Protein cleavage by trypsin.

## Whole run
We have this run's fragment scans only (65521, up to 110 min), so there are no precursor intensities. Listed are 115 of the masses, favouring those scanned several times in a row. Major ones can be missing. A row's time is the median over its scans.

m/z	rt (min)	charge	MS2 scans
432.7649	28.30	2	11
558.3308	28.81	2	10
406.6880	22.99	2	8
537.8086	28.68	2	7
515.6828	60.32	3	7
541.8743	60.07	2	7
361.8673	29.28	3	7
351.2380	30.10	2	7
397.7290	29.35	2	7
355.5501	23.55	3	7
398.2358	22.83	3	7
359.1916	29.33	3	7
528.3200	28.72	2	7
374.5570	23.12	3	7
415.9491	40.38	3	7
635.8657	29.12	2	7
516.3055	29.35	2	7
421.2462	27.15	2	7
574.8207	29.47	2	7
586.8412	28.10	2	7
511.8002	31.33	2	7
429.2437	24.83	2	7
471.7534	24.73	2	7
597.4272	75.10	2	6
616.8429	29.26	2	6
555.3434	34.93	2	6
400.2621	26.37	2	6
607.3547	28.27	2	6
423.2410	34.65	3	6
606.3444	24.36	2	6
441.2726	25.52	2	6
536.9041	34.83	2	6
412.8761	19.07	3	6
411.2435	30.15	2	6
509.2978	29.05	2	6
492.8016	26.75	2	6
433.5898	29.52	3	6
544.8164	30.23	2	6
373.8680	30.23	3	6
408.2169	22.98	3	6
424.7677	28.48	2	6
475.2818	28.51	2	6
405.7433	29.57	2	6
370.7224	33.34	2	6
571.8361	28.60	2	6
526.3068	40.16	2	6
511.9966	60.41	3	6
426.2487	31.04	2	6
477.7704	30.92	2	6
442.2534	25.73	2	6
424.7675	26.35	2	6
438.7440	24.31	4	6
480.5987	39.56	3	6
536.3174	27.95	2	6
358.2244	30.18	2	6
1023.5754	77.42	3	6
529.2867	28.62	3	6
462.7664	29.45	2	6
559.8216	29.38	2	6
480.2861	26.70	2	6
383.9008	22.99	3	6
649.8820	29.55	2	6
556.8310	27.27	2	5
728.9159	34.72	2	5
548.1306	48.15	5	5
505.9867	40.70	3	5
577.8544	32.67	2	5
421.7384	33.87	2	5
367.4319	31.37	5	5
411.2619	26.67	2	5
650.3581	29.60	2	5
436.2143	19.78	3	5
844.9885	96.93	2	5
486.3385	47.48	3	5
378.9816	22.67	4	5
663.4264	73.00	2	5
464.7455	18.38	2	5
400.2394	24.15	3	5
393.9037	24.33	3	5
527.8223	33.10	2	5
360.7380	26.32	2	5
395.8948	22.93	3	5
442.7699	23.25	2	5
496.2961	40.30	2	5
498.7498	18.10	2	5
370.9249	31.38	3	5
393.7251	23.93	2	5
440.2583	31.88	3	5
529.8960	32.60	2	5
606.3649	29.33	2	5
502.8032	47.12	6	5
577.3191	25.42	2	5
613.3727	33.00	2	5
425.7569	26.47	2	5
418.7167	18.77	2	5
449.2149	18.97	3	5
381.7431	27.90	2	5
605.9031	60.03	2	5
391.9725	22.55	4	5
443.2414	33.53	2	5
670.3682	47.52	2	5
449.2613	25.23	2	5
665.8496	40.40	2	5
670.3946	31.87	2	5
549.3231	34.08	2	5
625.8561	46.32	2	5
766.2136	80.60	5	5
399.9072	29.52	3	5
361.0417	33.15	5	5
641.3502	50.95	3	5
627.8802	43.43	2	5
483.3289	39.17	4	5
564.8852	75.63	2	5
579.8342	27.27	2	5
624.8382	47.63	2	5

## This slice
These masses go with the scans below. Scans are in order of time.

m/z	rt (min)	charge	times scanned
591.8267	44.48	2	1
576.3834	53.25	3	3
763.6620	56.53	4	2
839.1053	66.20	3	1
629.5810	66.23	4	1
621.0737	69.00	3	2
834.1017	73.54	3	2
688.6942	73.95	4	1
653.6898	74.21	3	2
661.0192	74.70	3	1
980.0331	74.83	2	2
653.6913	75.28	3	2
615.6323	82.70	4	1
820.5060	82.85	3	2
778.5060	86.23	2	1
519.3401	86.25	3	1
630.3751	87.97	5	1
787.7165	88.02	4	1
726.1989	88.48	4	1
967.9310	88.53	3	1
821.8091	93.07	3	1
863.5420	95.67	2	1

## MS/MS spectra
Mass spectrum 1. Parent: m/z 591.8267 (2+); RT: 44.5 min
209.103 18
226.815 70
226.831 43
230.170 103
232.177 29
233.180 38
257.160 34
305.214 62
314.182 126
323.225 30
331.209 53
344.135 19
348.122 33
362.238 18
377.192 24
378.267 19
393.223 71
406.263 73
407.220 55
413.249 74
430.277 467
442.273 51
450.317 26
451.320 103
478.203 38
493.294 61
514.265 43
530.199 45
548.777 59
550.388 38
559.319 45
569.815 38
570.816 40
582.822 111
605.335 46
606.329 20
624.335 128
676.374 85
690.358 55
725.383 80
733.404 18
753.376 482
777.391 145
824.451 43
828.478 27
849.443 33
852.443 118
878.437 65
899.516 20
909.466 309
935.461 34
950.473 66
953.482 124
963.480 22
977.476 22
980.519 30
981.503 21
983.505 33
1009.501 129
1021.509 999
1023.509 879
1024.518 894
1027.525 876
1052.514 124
Shortlist: {"(tmtpro)-TSMEVGVR": 0.99}
Identified fragments: 257.160 = y2-NH3 | 305.214 = tag ion | 314.182 = y3-NH3 | 331.209 = y3 | 348.122 = SME internal | 378.267 = a1 | 406.263 = b1 | 413.249 = y4-NH3 | 430.277 = y4 | 493.294 = b2 | 559.319 = y5 | 582.822 = precursor-H2O 2+ | 606.329 = b3-H2O | 624.335 = b3 | 690.358 = y6 | 725.383 = a4 | 753.376 = b4 | 777.391 = y7 | 824.451 = a5 | 852.443 = b5 | 909.466 = b6

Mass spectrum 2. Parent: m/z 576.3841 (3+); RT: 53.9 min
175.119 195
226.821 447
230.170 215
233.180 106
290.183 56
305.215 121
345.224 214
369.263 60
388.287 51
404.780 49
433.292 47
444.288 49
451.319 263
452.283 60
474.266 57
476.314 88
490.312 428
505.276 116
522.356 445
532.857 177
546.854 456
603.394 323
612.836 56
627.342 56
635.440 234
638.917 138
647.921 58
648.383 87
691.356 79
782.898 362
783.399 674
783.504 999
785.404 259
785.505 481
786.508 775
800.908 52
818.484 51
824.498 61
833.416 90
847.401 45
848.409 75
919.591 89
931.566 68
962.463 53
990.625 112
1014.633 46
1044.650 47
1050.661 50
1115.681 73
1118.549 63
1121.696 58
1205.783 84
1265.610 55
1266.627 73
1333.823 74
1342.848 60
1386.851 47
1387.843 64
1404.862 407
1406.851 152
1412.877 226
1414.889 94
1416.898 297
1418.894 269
Shortlist: {"(tmtpro)-K(tmtpro)AGNLIAK(tmtpro)": 0.99}
Identified fragments: 305.215 = tag ion | 369.263 = b1 2+ | 404.780 = b2 2+ | 433.292 = b3 2+ | 451.319 = y1 | 490.312 = b4 2+ | 522.356 = y2 | 546.854 = b5 2+ | 603.394 = b6 2+ | 635.440 = y3 | 638.917 = b7 2+ | 919.591 = y6 | 990.625 = y7 | 1205.783 = b6

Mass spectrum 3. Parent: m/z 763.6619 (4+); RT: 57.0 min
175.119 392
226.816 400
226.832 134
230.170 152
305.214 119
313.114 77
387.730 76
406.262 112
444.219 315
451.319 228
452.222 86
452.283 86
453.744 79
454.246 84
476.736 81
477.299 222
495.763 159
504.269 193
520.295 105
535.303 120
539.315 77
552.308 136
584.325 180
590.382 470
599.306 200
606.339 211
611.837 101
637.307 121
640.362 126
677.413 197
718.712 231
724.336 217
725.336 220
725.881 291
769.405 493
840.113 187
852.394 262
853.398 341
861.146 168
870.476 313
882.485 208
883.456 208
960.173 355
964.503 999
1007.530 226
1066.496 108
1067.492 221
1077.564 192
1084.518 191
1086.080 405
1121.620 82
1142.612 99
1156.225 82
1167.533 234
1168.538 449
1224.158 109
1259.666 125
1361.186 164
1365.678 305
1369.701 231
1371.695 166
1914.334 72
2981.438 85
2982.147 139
Shortlist: unassigned
Part of the spectrum fits: (tmtpro)-TALSNDTITDVQSNAYNR, charge 3, m/z 763.05; its peaks: 175.119 = y1 | 452.222 = y3 | 477.299 = b2 | 590.382 = b3 | 637.307 = y5 | 677.413 = b4 | 724.336 = y6 | 852.394 = y7 | 1007.530 = b7 | 1066.496 = y9 | 1167.533 = y10

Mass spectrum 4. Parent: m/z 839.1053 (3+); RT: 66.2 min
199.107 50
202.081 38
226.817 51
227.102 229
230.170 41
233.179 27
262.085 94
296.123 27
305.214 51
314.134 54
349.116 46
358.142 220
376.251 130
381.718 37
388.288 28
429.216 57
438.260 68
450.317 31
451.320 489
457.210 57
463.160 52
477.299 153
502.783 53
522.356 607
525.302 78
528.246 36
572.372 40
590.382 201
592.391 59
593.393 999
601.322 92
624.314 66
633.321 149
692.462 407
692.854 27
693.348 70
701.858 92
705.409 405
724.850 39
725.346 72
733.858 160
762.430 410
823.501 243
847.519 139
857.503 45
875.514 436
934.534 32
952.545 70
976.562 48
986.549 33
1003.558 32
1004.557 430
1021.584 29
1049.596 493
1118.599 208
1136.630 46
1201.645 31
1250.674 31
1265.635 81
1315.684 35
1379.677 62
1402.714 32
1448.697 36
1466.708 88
Shortlist: {"(tmtpro)-ATIDGLENM(ox)NSPEMVAAK(tmtpro)": 0.99}
Identified fragments: 199.107 = PE-CO internal | 202.081 = NS internal | 227.102 = PE internal | 262.085 = NM(ox) internal | 296.123 = SPE-H2O internal | 305.214 = tag ion | 314.134 = SPE internal | 349.116 = M(ox)NS internal | 358.142 = PEM internal | 376.251 = b1 | 451.320 = y1 | 457.210 = PEMV internal | 463.160 = NM(ox)NS internal | 477.299 = b2 | 522.356 = y2 | 525.302 = y7 2+ | 528.246 = PEMVA internal | 572.372 = b3-H2O | 590.382 = b3 | 593.393 = y3 | 692.462 = y4 | 705.409 = b4 | 762.430 = b5 | 823.501 = y5 | 847.519 = a6 | 857.503 = b6-H2O | 875.514 = b6 | 934.534 = y6-H2O | 952.545 = y6 | 976.562 = a7 | 986.549 = b7-H2O | 1004.557 = b7 | 1049.596 = y7 | 1118.599 = b8 | 1136.630 = y8 | 1250.674 = y9 | 1265.635 = b9 | 1315.684 = b10-CH4SO | 1379.677 = b10 | 1402.714 = b11-CH4SO | 1448.697 = b11-H2O | 1466.708 = b11

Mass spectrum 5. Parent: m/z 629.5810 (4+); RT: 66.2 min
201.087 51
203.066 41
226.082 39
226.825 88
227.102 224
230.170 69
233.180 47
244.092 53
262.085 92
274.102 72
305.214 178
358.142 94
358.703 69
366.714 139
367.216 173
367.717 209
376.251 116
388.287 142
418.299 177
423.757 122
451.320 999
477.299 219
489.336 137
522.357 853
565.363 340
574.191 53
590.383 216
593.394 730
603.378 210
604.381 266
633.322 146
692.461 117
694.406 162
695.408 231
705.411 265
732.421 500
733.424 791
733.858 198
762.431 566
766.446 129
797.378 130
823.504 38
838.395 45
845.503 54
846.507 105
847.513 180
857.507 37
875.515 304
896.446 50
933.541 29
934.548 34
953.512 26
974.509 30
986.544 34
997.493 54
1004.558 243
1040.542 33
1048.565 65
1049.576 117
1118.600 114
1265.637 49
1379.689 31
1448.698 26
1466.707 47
Same neutral mass as scan 4, in a different charge state and at about the same time. Shared peaks include scan 4's b9, b10, b11, y1, y2, y3, y4 and y5.
Shortlist: {"(tmtpro)-ATIDGLENM(ox)NSPEMVAAK(tmtpro)": 0.99}
Identified fragments: 226.082 = EN-H2O internal | 227.102 = PE internal | 244.092 = EN internal | 262.085 = NM(ox) internal | 305.214 = tag ion | 358.142 = PEM internal | 376.251 = b1 | 451.320 = y1 | 477.299 = b2 | 522.357 = y2 | 590.383 = b3 | 593.394 = y3 | 692.461 = y4 | 705.411 = b4 | 762.431 = b5 | 823.504 = y5 | 857.507 = b6-H2O | 875.515 = b6 | 986.544 = b7-H2O | 1004.558 = b7 | 1118.600 = b8 | 1265.637 = b9 | 1379.689 = b10 | 1448.698 = b11-H2O | 1466.707 = b11

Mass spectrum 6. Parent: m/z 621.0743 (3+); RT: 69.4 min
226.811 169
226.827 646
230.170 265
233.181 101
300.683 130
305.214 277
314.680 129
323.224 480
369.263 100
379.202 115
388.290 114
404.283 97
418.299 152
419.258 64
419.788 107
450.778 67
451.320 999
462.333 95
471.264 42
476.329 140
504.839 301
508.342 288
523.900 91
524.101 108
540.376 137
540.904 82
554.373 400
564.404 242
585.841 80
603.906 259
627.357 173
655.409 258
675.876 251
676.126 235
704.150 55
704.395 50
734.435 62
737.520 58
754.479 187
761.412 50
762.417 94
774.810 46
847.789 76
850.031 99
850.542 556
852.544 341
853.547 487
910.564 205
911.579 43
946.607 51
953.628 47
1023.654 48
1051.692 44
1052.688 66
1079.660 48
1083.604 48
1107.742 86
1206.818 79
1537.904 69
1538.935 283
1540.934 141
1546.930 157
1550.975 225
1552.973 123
Shortlist: {"(tmtpro)-K(tmtpro)TIGVVFGK(tmtpro)": 0.99}
Identified fragments: 305.214 = tag ion | 369.263 = b1 2+ | 419.788 = b2 2+ | 451.320 = y1 | 476.329 = b3 2+ | 504.839 = b4 2+ | 508.342 = y2 | 554.373 = b5 2+ | 603.906 = b6 2+ | 655.409 = y3 | 737.520 = b1 | 754.479 = y4 | 853.547 = y5 | 910.564 = y6 | 1023.654 = y7 | 1107.742 = b5 | 1206.818 = b6

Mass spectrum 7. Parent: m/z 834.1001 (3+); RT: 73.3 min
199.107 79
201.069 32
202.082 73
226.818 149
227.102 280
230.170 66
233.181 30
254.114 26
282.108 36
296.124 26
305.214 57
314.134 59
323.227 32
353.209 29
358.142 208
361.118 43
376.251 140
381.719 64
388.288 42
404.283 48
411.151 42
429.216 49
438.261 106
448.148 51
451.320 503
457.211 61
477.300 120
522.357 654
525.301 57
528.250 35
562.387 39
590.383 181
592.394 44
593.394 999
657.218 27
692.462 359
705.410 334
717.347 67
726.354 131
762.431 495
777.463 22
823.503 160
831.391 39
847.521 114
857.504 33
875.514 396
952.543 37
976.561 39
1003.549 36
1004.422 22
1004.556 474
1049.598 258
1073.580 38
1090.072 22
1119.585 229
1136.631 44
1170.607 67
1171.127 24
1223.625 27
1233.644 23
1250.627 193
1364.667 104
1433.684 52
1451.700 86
Relative to scan 4, the neutral mass is about 15.02 Da lighter. The peaks in common include scan 4's y2, y3, y4, y5, y6, y7, y7 2+ and y8. Moved by the same mass: scan 4's b9 to 1250.627, b10 to 1364.667, b11 to 1451.700.
Shortlist: {"(tmtpro)-ATIDGLEN(deam)MNSPEMVAAK(tmtpro)": 0.99}
Identified fragments: 199.107 = PE-CO internal | 202.082 = NS internal | 227.102 = PE internal | 296.124 = SPE-H2O internal | 305.214 = tag ion | 314.134 = SPE internal | 358.142 = PEM internal | 361.118 = N(deam)MN internal | 376.251 = b1 | 448.148 = N(deam)MNS internal | 451.320 = y1 | 457.211 = PEMV internal | 477.300 = b2 | 522.357 = y2 | 525.301 = y7 2+ | 528.250 = PEMVA internal | 562.387 = a3 | 590.383 = b3 | 593.394 = y3 | 692.462 = y4 | 705.410 = b4 | 762.431 = b5 | 823.503 = y5 | 847.521 = a6 | 857.504 = b6-H2O | 875.514 = b6 | 952.543 = y6 | 976.561 = a7 | 1004.556 = b7 | 1049.598 = y7 | 1119.585 = b8 | 1136.631 = y8 | 1233.644 = y9-NH3 | 1250.627 = b9 | 1364.667 = b10 | 1433.684 = b11-H2O | 1451.700 = b11

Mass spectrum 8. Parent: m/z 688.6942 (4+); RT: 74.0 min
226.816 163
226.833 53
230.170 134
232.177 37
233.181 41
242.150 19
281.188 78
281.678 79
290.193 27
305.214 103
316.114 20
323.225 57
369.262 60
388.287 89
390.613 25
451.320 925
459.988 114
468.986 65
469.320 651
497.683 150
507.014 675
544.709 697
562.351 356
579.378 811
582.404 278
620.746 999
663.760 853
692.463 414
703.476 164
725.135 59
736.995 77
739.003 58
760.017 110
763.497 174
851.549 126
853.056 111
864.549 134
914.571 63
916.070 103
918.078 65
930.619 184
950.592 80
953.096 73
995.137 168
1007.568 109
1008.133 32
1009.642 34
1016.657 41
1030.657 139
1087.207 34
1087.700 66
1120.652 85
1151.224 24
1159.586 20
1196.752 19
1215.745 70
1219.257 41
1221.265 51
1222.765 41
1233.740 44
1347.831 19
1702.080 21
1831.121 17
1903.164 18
Shortlist: {"(tmtpro)-K(tmtpro)K(tmtpro)VHLLLDEALQK(tmtpro)": 0.99}
Identified fragments: 242.150 = LQ internal | 281.678 = y2-NH3 2+ | 290.193 = y2 2+ | 305.214 = tag ion | 316.114 = DEA internal | 369.262 = b1 2+ | 390.613 = b2 3+ | 451.320 = y1 | 469.320 = b4 3+ | 507.014 = b5 3+ | 544.709 = b6 3+ | 562.351 = y2-NH3 | 579.378 = y2 | 582.404 = b7 3+ | 620.746 = b8 3+ | 663.760 = b9 3+ | 692.463 = y3 | 703.476 = b4 2+ | 725.135 = b11 3+ | 760.017 = b5 2+ | 763.497 = y4 | 930.619 = b8 2+ | 995.137 = b9 2+ | 1007.568 = y6 | 1008.133 = y12 2+ | 1030.657 = b10 2+ | 1087.207 = b11 2+ | 1087.700 = b11 2+ isotope | 1120.652 = y7 | 1151.224 = b12 2+ | 1233.740 = y8

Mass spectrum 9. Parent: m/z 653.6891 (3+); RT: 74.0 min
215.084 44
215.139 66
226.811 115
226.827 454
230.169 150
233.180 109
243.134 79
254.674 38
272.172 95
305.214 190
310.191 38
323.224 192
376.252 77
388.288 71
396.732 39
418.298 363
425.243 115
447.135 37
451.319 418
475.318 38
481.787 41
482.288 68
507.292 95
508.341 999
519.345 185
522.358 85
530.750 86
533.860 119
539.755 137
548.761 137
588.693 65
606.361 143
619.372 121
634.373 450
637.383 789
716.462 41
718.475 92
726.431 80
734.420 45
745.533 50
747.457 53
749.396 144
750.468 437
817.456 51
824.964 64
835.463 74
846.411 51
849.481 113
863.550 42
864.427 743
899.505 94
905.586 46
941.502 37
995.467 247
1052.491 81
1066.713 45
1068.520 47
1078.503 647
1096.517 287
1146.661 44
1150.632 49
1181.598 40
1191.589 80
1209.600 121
Shortlist: {"(tmtpro)-LTDDDMTIIEGK(tmtpro)": 0.99}
Identified fragments: 215.139 = TI internal | 243.134 = IE internal | 254.674 = y2 2+ | 305.214 = tag ion | 310.191 = y3-H2O 2+ | 418.298 = b1 | 447.135 = TDDD internal | 451.319 = y1 | 508.341 = y2 | 519.345 = b2 | 619.372 = y3-H2O | 634.373 = b3 | 637.383 = y3 | 749.396 = b4 | 750.468 = y4 | 846.411 = b5-H2O | 863.550 = y5 | 864.427 = b5 | 995.467 = b6 | 1068.520 = a7 | 1078.503 = b7-H2O | 1096.517 = b7 | 1181.598 = a8 | 1191.589 = b8-H2O | 1209.600 = b8

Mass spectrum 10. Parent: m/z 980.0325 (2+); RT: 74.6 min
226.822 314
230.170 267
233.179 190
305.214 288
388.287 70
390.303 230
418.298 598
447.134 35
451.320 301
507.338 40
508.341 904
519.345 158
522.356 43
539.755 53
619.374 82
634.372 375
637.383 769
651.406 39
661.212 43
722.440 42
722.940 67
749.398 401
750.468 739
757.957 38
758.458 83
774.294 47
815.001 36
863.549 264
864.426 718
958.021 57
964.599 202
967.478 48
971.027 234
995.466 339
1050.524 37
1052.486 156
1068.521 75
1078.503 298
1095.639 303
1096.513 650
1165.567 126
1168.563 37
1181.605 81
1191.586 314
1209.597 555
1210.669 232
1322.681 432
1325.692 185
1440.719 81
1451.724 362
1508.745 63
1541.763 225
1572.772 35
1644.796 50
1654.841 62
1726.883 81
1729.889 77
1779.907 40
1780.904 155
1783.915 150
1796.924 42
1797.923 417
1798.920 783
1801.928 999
The same neutral mass as scan 9, in a different charge state. Recurring here: that scan's b6, b7, b8, y1, y2, y3, y4 and y5.
Shortlist: {"(tmtpro)-LTDDDMTIIEGK(tmtpro)": 0.99}
Identified fragments: 305.214 = tag ion | 390.303 = a1 | 418.298 = b1 | 447.134 = TDDD internal | 451.320 = y1 | 508.341 = y2 | 519.345 = b2 | 619.374 = y3-H2O | 634.372 = b3 | 637.383 = y3 | 749.398 = b4 | 750.468 = y4 | 863.549 = y5 | 864.426 = b5 | 964.599 = y6 | 971.027 = precursor-H2O 2+ | 995.466 = b6 | 1068.521 = a7 | 1078.503 = b7-H2O | 1095.639 = y7 | 1096.513 = b7 | 1181.605 = a8 | 1191.586 = b8-H2O | 1209.597 = b8 | 1210.669 = y8 | 1322.681 = b9 | 1325.692 = y9 | 1440.719 = y10 | 1451.724 = b10 | 1508.745 = b11 | 1541.763 = y11

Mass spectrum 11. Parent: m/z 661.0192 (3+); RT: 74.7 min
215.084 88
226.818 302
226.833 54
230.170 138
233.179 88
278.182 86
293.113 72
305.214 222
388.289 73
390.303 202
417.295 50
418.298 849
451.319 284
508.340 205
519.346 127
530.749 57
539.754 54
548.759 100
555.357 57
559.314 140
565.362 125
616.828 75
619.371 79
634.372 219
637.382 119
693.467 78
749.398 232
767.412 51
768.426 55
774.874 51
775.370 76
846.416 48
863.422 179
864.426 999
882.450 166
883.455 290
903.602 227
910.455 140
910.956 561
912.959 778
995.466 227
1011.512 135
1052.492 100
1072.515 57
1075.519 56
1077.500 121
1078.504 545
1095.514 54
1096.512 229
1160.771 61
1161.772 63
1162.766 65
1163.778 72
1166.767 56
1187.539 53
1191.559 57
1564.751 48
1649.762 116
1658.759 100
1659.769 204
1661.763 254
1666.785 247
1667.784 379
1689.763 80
Relative to scan 10, this peptide measures about 21.99 Da heavier. Shared peaks include scan 10's b2, b3, b4, b5, b6, b7, y1 and y2.
Shortlist: {"(tmtpro)-LTDDDMTIIEGK(tmtpro) with a sodium ion in place of a proton (+21.982 Da) (unlocalised)": 0.90}
Identified fragments: 305.214 = tag ion | 390.303 = a1 | 418.298 = b1 | 451.319 = y1 | 508.340 = y2 | 519.346 = b2 | 559.314 = y7 2+ | 616.828 = y8 2+ | 634.372 = b3 | 749.398 = b4 | 846.416 = b5-H2O | 864.426 = b5 | 995.466 = b6 | 1078.504 = b7-H2O | 1096.512 = b7

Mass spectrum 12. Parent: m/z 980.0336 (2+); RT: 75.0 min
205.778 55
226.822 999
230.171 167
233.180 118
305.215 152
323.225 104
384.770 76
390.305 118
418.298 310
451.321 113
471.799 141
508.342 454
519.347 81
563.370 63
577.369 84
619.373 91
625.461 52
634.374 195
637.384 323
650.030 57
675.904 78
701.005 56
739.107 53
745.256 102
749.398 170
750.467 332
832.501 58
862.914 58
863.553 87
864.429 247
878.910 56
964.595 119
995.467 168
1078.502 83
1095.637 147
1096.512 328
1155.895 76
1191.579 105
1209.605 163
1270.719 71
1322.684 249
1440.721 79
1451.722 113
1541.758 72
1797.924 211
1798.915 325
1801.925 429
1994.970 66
Same precursor as scan 10 and at about the same time. Shared peaks include scan 10's y2, y3, y4, y5, y6, y7, y10 and y11.
Shortlist: {"(tmtpro)-LTDDDMTIIEGK(tmtpro)": 0.99}
Identified fragments: 305.215 = tag ion | 390.305 = a1 | 418.298 = b1 | 451.321 = y1 | 508.342 = y2 | 519.347 = b2 | 619.373 = y3-H2O | 634.374 = b3 | 637.384 = y3 | 749.398 = b4 | 750.467 = y4 | 863.553 = y5 | 864.429 = b5 | 964.595 = y6 | 995.467 = b6 | 1078.502 = b7-H2O | 1095.637 = y7 | 1096.512 = b7 | 1191.579 = b8-H2O | 1209.605 = b8 | 1322.684 = b9 | 1440.721 = y10 | 1451.722 = b10 | 1541.758 = y11

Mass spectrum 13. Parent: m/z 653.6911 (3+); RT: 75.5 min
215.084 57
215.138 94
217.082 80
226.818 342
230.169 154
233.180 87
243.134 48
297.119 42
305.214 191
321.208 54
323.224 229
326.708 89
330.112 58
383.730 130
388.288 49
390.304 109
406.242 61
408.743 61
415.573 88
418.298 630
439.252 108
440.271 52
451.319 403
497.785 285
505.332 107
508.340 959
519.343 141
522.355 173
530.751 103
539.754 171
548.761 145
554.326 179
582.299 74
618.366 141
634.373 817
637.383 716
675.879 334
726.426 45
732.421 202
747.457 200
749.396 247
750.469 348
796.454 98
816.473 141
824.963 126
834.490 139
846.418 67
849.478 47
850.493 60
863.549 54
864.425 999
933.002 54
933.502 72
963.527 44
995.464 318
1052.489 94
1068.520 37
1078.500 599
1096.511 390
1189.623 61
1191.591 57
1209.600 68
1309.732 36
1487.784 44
Same neutral mass as scan 10, in a different charge state. The peaks in common include that scan's b6, b7, b8, y1, y2, y3, y4 and y5.
Shortlist: {"(tmtpro)-LTDDDMTIIEGK(tmtpro)": 0.99}
Identified fragments: 215.138 = TI internal | 217.082 = TD internal | 243.134 = IE internal | 305.214 = tag ion | 390.304 = a1 | 418.298 = b1 | 451.319 = y1 | 508.340 = y2 | 519.343 = b2 | 634.373 = b3 | 637.383 = y3 | 749.396 = b4 | 750.469 = y4 | 846.418 = b5-H2O | 863.549 = y5 | 864.425 = b5 | 995.464 = b6 | 1068.520 = a7 | 1078.500 = b7-H2O | 1096.511 = b7 | 1191.591 = b8-H2O | 1209.600 = b8

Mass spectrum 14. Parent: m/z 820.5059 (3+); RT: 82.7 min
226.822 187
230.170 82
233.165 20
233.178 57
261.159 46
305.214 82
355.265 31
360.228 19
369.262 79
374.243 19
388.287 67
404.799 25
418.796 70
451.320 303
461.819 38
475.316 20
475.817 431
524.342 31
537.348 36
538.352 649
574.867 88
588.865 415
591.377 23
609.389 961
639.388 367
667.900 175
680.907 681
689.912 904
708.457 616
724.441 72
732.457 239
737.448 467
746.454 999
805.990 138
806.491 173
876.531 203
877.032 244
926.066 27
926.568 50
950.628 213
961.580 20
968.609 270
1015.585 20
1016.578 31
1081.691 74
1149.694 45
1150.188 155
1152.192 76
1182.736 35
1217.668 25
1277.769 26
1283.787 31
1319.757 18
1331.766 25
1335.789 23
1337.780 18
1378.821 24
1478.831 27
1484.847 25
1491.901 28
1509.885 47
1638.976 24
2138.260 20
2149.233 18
Shortlist: {"(tmtpro)-K(tmtpro)VNPETTLFLVASK(tmtpro)": 0.99}
Identified fragments: 233.165 = LF-CO internal | 261.159 = LF internal | 305.214 = tag ion | 360.228 = FLV internal | 369.262 = b1 2+ | 374.243 = LFL internal | 418.796 = b2 2+ | 451.320 = y1 | 475.817 = b3 2+ | 524.342 = b4 2+ | 538.352 = y2 | 588.865 = b5 2+ | 591.377 = y3-H2O | 609.389 = y3 | 639.388 = b6 2+ | 680.907 = b7-H2O 2+ | 689.912 = b7 2+ | 708.457 = y4 | 737.448 = b8-H2O 2+ | 746.454 = b8 2+ | 876.531 = b10 2+ | 877.032 = b10 2+ isotope | 926.066 = b11 2+ | 926.568 = b11 2+ isotope | 950.628 = b3 | 961.580 = b12 2+ | 968.609 = y6 | 1081.691 = y7 | 1182.736 = y8 | 1277.769 = b6 | 1283.787 = y9 | 1378.821 = b7 | 1491.901 = b8 | 1509.885 = y11 | 1638.976 = b9

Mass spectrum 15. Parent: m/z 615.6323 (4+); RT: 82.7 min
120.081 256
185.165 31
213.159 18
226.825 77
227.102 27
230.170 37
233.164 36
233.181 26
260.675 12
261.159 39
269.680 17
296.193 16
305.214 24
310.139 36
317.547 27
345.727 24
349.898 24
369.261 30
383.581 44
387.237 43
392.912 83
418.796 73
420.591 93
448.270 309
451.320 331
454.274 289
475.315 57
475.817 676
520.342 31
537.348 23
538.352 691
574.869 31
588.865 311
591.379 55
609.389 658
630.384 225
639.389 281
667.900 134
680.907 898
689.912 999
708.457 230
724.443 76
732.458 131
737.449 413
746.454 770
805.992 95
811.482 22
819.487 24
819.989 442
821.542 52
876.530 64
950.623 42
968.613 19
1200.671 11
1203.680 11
Same neutral mass as scan 14, in a different charge state and at about the same time. Recurring here: that scan's b7 2+, b8 2+, b10 2+, y1, y2, y3, y4 and y6.
Shortlist: {"(tmtpro)-K(tmtpro)VNPETTLFLVASK(tmtpro)": 0.99}
Identified fragments: 120.081 = Imm-F | 185.165 = LV-CO internal | 213.159 = LV internal | 227.102 = PE internal | 233.164 = LF-CO internal | 260.675 = y2-H2O 2+ | 261.159 = LF internal | 269.680 = y2 2+ | 296.193 = y3-H2O 2+ | 305.214 = tag ion | 345.727 = y4-H2O 2+ | 369.261 = b1 2+ | 418.796 = b2 2+ | 451.320 = y1 | 475.817 = b3 2+ | 520.342 = y2-H2O | 538.352 = y2 | 588.865 = b5 2+ | 591.379 = y3-H2O | 609.389 = y3 | 630.384 = b6-H2O 2+ | 639.389 = b6 2+ | 680.907 = b7-H2O 2+ | 689.912 = b7 2+ | 708.457 = y4 | 737.449 = b8-H2O 2+ | 746.454 = b8 2+ | 811.482 = b9-NH3 2+ | 819.989 = b9 2+ | 821.542 = y5 | 876.530 = b10 2+ | 950.623 = b3 | 968.613 = y6

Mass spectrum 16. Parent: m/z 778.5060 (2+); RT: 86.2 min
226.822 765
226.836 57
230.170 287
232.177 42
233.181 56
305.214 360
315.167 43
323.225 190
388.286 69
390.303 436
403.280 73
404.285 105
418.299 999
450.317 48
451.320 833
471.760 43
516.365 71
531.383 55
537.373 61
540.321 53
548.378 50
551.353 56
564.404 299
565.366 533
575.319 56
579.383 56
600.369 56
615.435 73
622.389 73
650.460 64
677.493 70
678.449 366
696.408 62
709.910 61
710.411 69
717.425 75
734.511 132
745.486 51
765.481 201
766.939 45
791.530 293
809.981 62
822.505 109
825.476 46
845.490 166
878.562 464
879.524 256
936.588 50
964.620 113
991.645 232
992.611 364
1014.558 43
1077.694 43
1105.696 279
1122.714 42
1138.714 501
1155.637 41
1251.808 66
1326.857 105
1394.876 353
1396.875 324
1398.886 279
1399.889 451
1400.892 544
Shortlist: {"(tmtpro)-IFLSGGLIK(tmtpro)": 0.99}
Identified fragments: 305.214 = tag ion | 315.167 = LSGG internal | 390.303 = a1 | 418.299 = b1 | 451.320 = y1 | 537.373 = a2 | 564.404 = y2 | 565.366 = b2 | 650.460 = a3 | 677.493 = y3 | 678.449 = b3 | 734.511 = y4 | 765.481 = b4 | 791.530 = y5 | 822.505 = b5 | 878.562 = y6 | 879.524 = b6 | 964.620 = a7 | 991.645 = y7 | 992.611 = b7 | 1077.694 = a8 | 1105.696 = b8 | 1138.714 = y8

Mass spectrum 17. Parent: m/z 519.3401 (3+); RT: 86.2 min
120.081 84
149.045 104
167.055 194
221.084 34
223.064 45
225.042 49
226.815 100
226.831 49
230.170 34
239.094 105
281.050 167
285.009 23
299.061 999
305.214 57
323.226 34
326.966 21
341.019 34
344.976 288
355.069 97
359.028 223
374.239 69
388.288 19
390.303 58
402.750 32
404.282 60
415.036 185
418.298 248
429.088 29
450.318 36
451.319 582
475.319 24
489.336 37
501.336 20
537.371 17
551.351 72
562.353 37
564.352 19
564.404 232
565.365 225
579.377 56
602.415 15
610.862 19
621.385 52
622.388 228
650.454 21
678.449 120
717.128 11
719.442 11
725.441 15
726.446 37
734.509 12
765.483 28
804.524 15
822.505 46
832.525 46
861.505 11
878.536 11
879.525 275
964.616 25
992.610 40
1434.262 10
Same neutral mass as scan 16, at another charge and at about the same time. The peaks in common include that scan's b3, b4, b5, b6, b7, y1, y2 and y4.
Shortlist: {"(tmtpro)-IFLSGGLIK(tmtpro)": 0.99}
Identified fragments: 120.081 = Imm-F | 305.214 = tag ion | 390.303 = a1 | 418.298 = b1 | 451.319 = y1 | 537.371 = a2 | 564.404 = y2 | 565.365 = b2 | 650.454 = a3 | 678.449 = b3 | 734.509 = y4 | 765.483 = b4 | 822.505 = b5 | 879.525 = b6 | 964.616 = a7 | 992.610 = b7

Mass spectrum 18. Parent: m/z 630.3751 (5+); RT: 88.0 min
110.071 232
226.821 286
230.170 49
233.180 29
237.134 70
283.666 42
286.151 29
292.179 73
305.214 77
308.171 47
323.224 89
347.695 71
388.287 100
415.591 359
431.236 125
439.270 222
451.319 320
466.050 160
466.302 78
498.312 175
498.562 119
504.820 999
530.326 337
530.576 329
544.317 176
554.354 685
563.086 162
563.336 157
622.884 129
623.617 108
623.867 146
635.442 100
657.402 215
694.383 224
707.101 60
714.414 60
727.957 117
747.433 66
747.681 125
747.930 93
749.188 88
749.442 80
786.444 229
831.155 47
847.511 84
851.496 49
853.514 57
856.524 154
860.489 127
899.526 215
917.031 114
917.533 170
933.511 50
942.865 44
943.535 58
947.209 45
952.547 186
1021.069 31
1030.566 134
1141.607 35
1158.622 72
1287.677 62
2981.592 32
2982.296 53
Shortlist: {"(tmtpro)-K(tmtpro)GVDVHALK(tmtpro)EQMLELLQQR": 0.99}
Identified fragments: 110.071 = Imm-H | 237.134 = VH internal | 286.151 = y2-NH3 | 305.214 = tag ion | 308.171 = VHA internal | 415.591 = b6 3+ | 431.236 = y3 | 439.270 = b7 3+ | 504.820 = b4 2+ | 544.317 = y4 | 554.354 = b5 2+ | 622.884 = b6 2+ | 657.402 = y5 | 786.444 = y6 | 831.155 = b14 3+ | 860.489 = y11 2+ | 899.526 = y7 | 917.031 = y12 2+ | 917.533 = y12 2+ isotope | 943.535 = y13-H2O 2+ | 952.547 = y13 2+ | 1030.566 = y8 | 1141.607 = y9-NH3 | 1158.622 = y9 | 1287.677 = y10

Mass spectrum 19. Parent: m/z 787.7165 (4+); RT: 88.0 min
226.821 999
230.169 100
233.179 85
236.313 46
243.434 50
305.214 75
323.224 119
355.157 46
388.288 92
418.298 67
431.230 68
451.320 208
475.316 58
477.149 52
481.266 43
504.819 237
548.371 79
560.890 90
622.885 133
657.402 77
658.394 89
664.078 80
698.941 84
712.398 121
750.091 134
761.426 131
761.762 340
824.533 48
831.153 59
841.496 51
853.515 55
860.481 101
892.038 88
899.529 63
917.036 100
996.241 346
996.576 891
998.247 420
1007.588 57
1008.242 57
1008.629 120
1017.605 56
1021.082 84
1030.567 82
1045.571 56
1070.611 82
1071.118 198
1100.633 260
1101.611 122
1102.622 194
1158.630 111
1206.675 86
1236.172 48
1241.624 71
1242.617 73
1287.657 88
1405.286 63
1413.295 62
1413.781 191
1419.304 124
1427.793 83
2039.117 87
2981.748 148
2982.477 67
The same neutral mass as scan 18, at another charge and at about the same time. Recurring here: scan 18's y3, y5, y7, y8, y9, y10, y11 2+ and y12 2+.
Shortlist: {"(tmtpro)-K(tmtpro)GVDVHALK(tmtpro)EQMLELLQQR": 0.99}
Identified fragments: 305.214 = tag ion | 431.230 = y3 | 504.819 = b4 2+ | 622.885 = b6 2+ | 657.402 = y5 | 658.394 = b7 2+ | 664.078 = b10 3+ | 831.153 = b14 3+ | 860.481 = y11 2+ | 899.529 = y7 | 917.036 = y12 2+ | 1008.629 = b4 | 1021.082 = y14 2+ | 1030.567 = y8 | 1070.611 = y15 2+ | 1071.118 = y15 2+ isotope | 1158.630 = y9 | 1287.657 = y10

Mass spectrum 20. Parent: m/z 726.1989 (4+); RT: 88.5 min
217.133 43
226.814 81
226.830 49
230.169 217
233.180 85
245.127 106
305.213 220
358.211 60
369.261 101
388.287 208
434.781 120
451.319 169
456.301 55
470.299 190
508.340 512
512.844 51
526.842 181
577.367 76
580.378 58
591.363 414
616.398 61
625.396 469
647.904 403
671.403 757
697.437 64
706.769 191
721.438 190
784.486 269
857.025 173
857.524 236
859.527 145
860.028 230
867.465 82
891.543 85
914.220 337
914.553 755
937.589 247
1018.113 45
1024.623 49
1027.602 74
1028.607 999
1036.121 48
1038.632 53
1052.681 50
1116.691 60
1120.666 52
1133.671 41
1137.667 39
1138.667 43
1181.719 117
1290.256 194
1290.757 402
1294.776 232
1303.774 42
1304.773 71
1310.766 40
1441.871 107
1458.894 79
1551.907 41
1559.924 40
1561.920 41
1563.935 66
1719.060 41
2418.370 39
Shortlist: {"(tmtpro)-K(tmtpro)MALELFK(tmtpro)PFIYGK(tmtpro)": 0.99}
Identified fragments: 217.133 = PF-CO internal | 245.127 = PF internal | 305.213 = tag ion | 358.211 = PFI internal | 369.261 = b1 2+ | 434.781 = b2 2+ | 451.319 = y1 | 470.299 = b3 2+ | 508.340 = y2 | 526.842 = b4 2+ | 580.378 = FK(tmtpro) internal | 591.363 = b5 2+ | 625.396 = b8 3+ | 647.904 = b6 2+ | 671.403 = y3 | 706.769 = b10 3+ | 721.438 = b7 2+ | 784.486 = y4 | 937.589 = b8 2+ | 1028.607 = y6 | 1052.681 = b4 | 1181.719 = b5 | 1441.871 = b7

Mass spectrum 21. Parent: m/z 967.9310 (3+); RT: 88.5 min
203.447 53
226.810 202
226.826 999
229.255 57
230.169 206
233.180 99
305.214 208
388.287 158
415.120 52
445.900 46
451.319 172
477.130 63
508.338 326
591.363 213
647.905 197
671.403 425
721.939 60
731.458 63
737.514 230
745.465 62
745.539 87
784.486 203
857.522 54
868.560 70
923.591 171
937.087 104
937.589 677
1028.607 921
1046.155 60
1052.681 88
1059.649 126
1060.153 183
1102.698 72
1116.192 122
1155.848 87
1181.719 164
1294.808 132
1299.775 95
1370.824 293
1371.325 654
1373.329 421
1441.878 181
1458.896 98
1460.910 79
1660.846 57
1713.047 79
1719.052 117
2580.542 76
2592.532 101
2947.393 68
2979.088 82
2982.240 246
The same neutral mass as scan 20, in a different charge state and at about the same time. Shared peaks include that scan's b6 2+, b7, b8 2+, y1, y2, y3, y4 and y6.
Shortlist: {"(tmtpro)-K(tmtpro)MALELFK(tmtpro)PFIYGK(tmtpro)": 0.99}
Identified fragments: 305.214 = tag ion | 451.319 = y1 | 508.338 = y2 | 591.363 = b5 2+ | 647.905 = b6 2+ | 671.403 = y3 | 737.514 = b1 | 784.486 = y4 | 868.560 = b2 | 937.589 = b8 2+ | 1028.607 = y6 | 1052.681 = b4 | 1059.649 = b10 2+ | 1060.153 = b10 2+ isotope | 1116.192 = b11 2+ | 1181.719 = b5 | 1294.808 = b6 | 1441.878 = b7 | 1460.910 = y7

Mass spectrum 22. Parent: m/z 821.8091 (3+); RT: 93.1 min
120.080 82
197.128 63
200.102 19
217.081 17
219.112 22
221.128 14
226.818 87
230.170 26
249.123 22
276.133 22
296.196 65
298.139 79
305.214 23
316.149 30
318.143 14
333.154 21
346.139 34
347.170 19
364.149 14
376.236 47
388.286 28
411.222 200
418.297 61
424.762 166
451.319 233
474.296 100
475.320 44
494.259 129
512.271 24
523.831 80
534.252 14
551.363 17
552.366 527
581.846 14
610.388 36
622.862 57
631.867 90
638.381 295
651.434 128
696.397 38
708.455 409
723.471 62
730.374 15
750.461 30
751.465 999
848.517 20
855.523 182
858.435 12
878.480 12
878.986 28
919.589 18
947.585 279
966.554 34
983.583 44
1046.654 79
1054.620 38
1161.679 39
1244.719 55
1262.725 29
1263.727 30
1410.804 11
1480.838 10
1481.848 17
Shortlist: {"(tmtpro)-LGYIPVVDTFAQFGVTK(tmtpro)": 0.99}
Identified fragments: 120.080 = Imm-F | 197.128 = PV internal | 200.102 = AQ internal | 217.081 = DT internal | 219.112 = FA internal | 221.128 = TF-CO internal | 249.123 = TF internal | 276.133 = QF internal | 296.196 = PVV internal | 298.139 = VDT-H2O internal | 305.214 = tag ion | 316.149 = VDT internal | 333.154 = QFG internal | 346.139 = DTF-H2O internal | 347.170 = FAQ internal | 364.149 = DTF internal | 411.222 = PVVD internal | 418.297 = b1 | 451.319 = y1 | 475.320 = b2 | 512.271 = PVVDT internal | 552.366 = y2 | 610.388 = a3 | 638.381 = b3 | 651.434 = y3 | 708.455 = y4 | 723.471 = a4 | 751.465 = b4 | 848.517 = b5 | 855.523 = y5 | 919.589 = a6 | 947.585 = b6 | 966.554 = y6-NH3 | 983.583 = y6 | 1046.654 = b7 | 1054.620 = y7 | 1161.679 = b8 | 1244.719 = b9-H2O | 1262.725 = b9 | 1263.727 = b9 isotope | 1480.838 = b11 | 1481.848 = b11 isotope

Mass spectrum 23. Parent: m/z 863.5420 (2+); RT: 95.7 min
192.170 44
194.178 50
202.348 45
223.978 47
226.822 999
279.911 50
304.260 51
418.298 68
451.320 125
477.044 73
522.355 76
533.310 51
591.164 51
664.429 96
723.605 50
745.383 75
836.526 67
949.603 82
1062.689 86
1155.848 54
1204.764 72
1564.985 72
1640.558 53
Shortlist: not identified

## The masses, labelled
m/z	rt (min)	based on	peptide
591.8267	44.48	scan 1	(tmtpro)-TSMEVGVR
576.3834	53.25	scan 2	(tmtpro)-K(tmtpro)AGNLIAK(tmtpro)
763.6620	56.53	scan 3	no label
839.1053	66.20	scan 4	(tmtpro)-ATIDGLENM(ox)NSPEMVAAK(tmtpro)
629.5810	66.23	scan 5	(tmtpro)-ATIDGLENM(ox)NSPEMVAAK(tmtpro)
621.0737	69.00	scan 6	(tmtpro)-K(tmtpro)TIGVVFGK(tmtpro)
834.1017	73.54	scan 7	(tmtpro)-ATIDGLEN(deam)MNSPEMVAAK(tmtpro)
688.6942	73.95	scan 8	(tmtpro)-K(tmtpro)K(tmtpro)VHLLLDEALQK(tmtpro)
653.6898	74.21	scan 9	(tmtpro)-LTDDDMTIIEGK(tmtpro)
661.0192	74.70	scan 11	(tmtpro)-LTDDDMTIIEGK(tmtpro) and a sodium ion in place of a proton (+21.982 Da), position not fixed by the fragments
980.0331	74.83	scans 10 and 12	(tmtpro)-LTDDDMTIIEGK(tmtpro)
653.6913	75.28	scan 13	(tmtpro)-LTDDDMTIIEGK(tmtpro)
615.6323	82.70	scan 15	(tmtpro)-K(tmtpro)VNPETTLFLVASK(tmtpro)
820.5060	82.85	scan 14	(tmtpro)-K(tmtpro)VNPETTLFLVASK(tmtpro)
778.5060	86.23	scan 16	(tmtpro)-IFLSGGLIK(tmtpro)
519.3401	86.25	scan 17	(tmtpro)-IFLSGGLIK(tmtpro)
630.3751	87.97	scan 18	(tmtpro)-K(tmtpro)GVDVHALK(tmtpro)EQMLELLQQR
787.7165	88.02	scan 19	(tmtpro)-K(tmtpro)GVDVHALK(tmtpro)EQMLELLQQR
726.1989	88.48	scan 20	(tmtpro)-K(tmtpro)MALELFK(tmtpro)PFIYGK(tmtpro)
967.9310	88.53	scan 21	(tmtpro)-K(tmtpro)MALELFK(tmtpro)PFIYGK(tmtpro)
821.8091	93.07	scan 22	(tmtpro)-LGYIPVVDTFAQFGVTK(tmtpro)
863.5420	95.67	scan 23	no label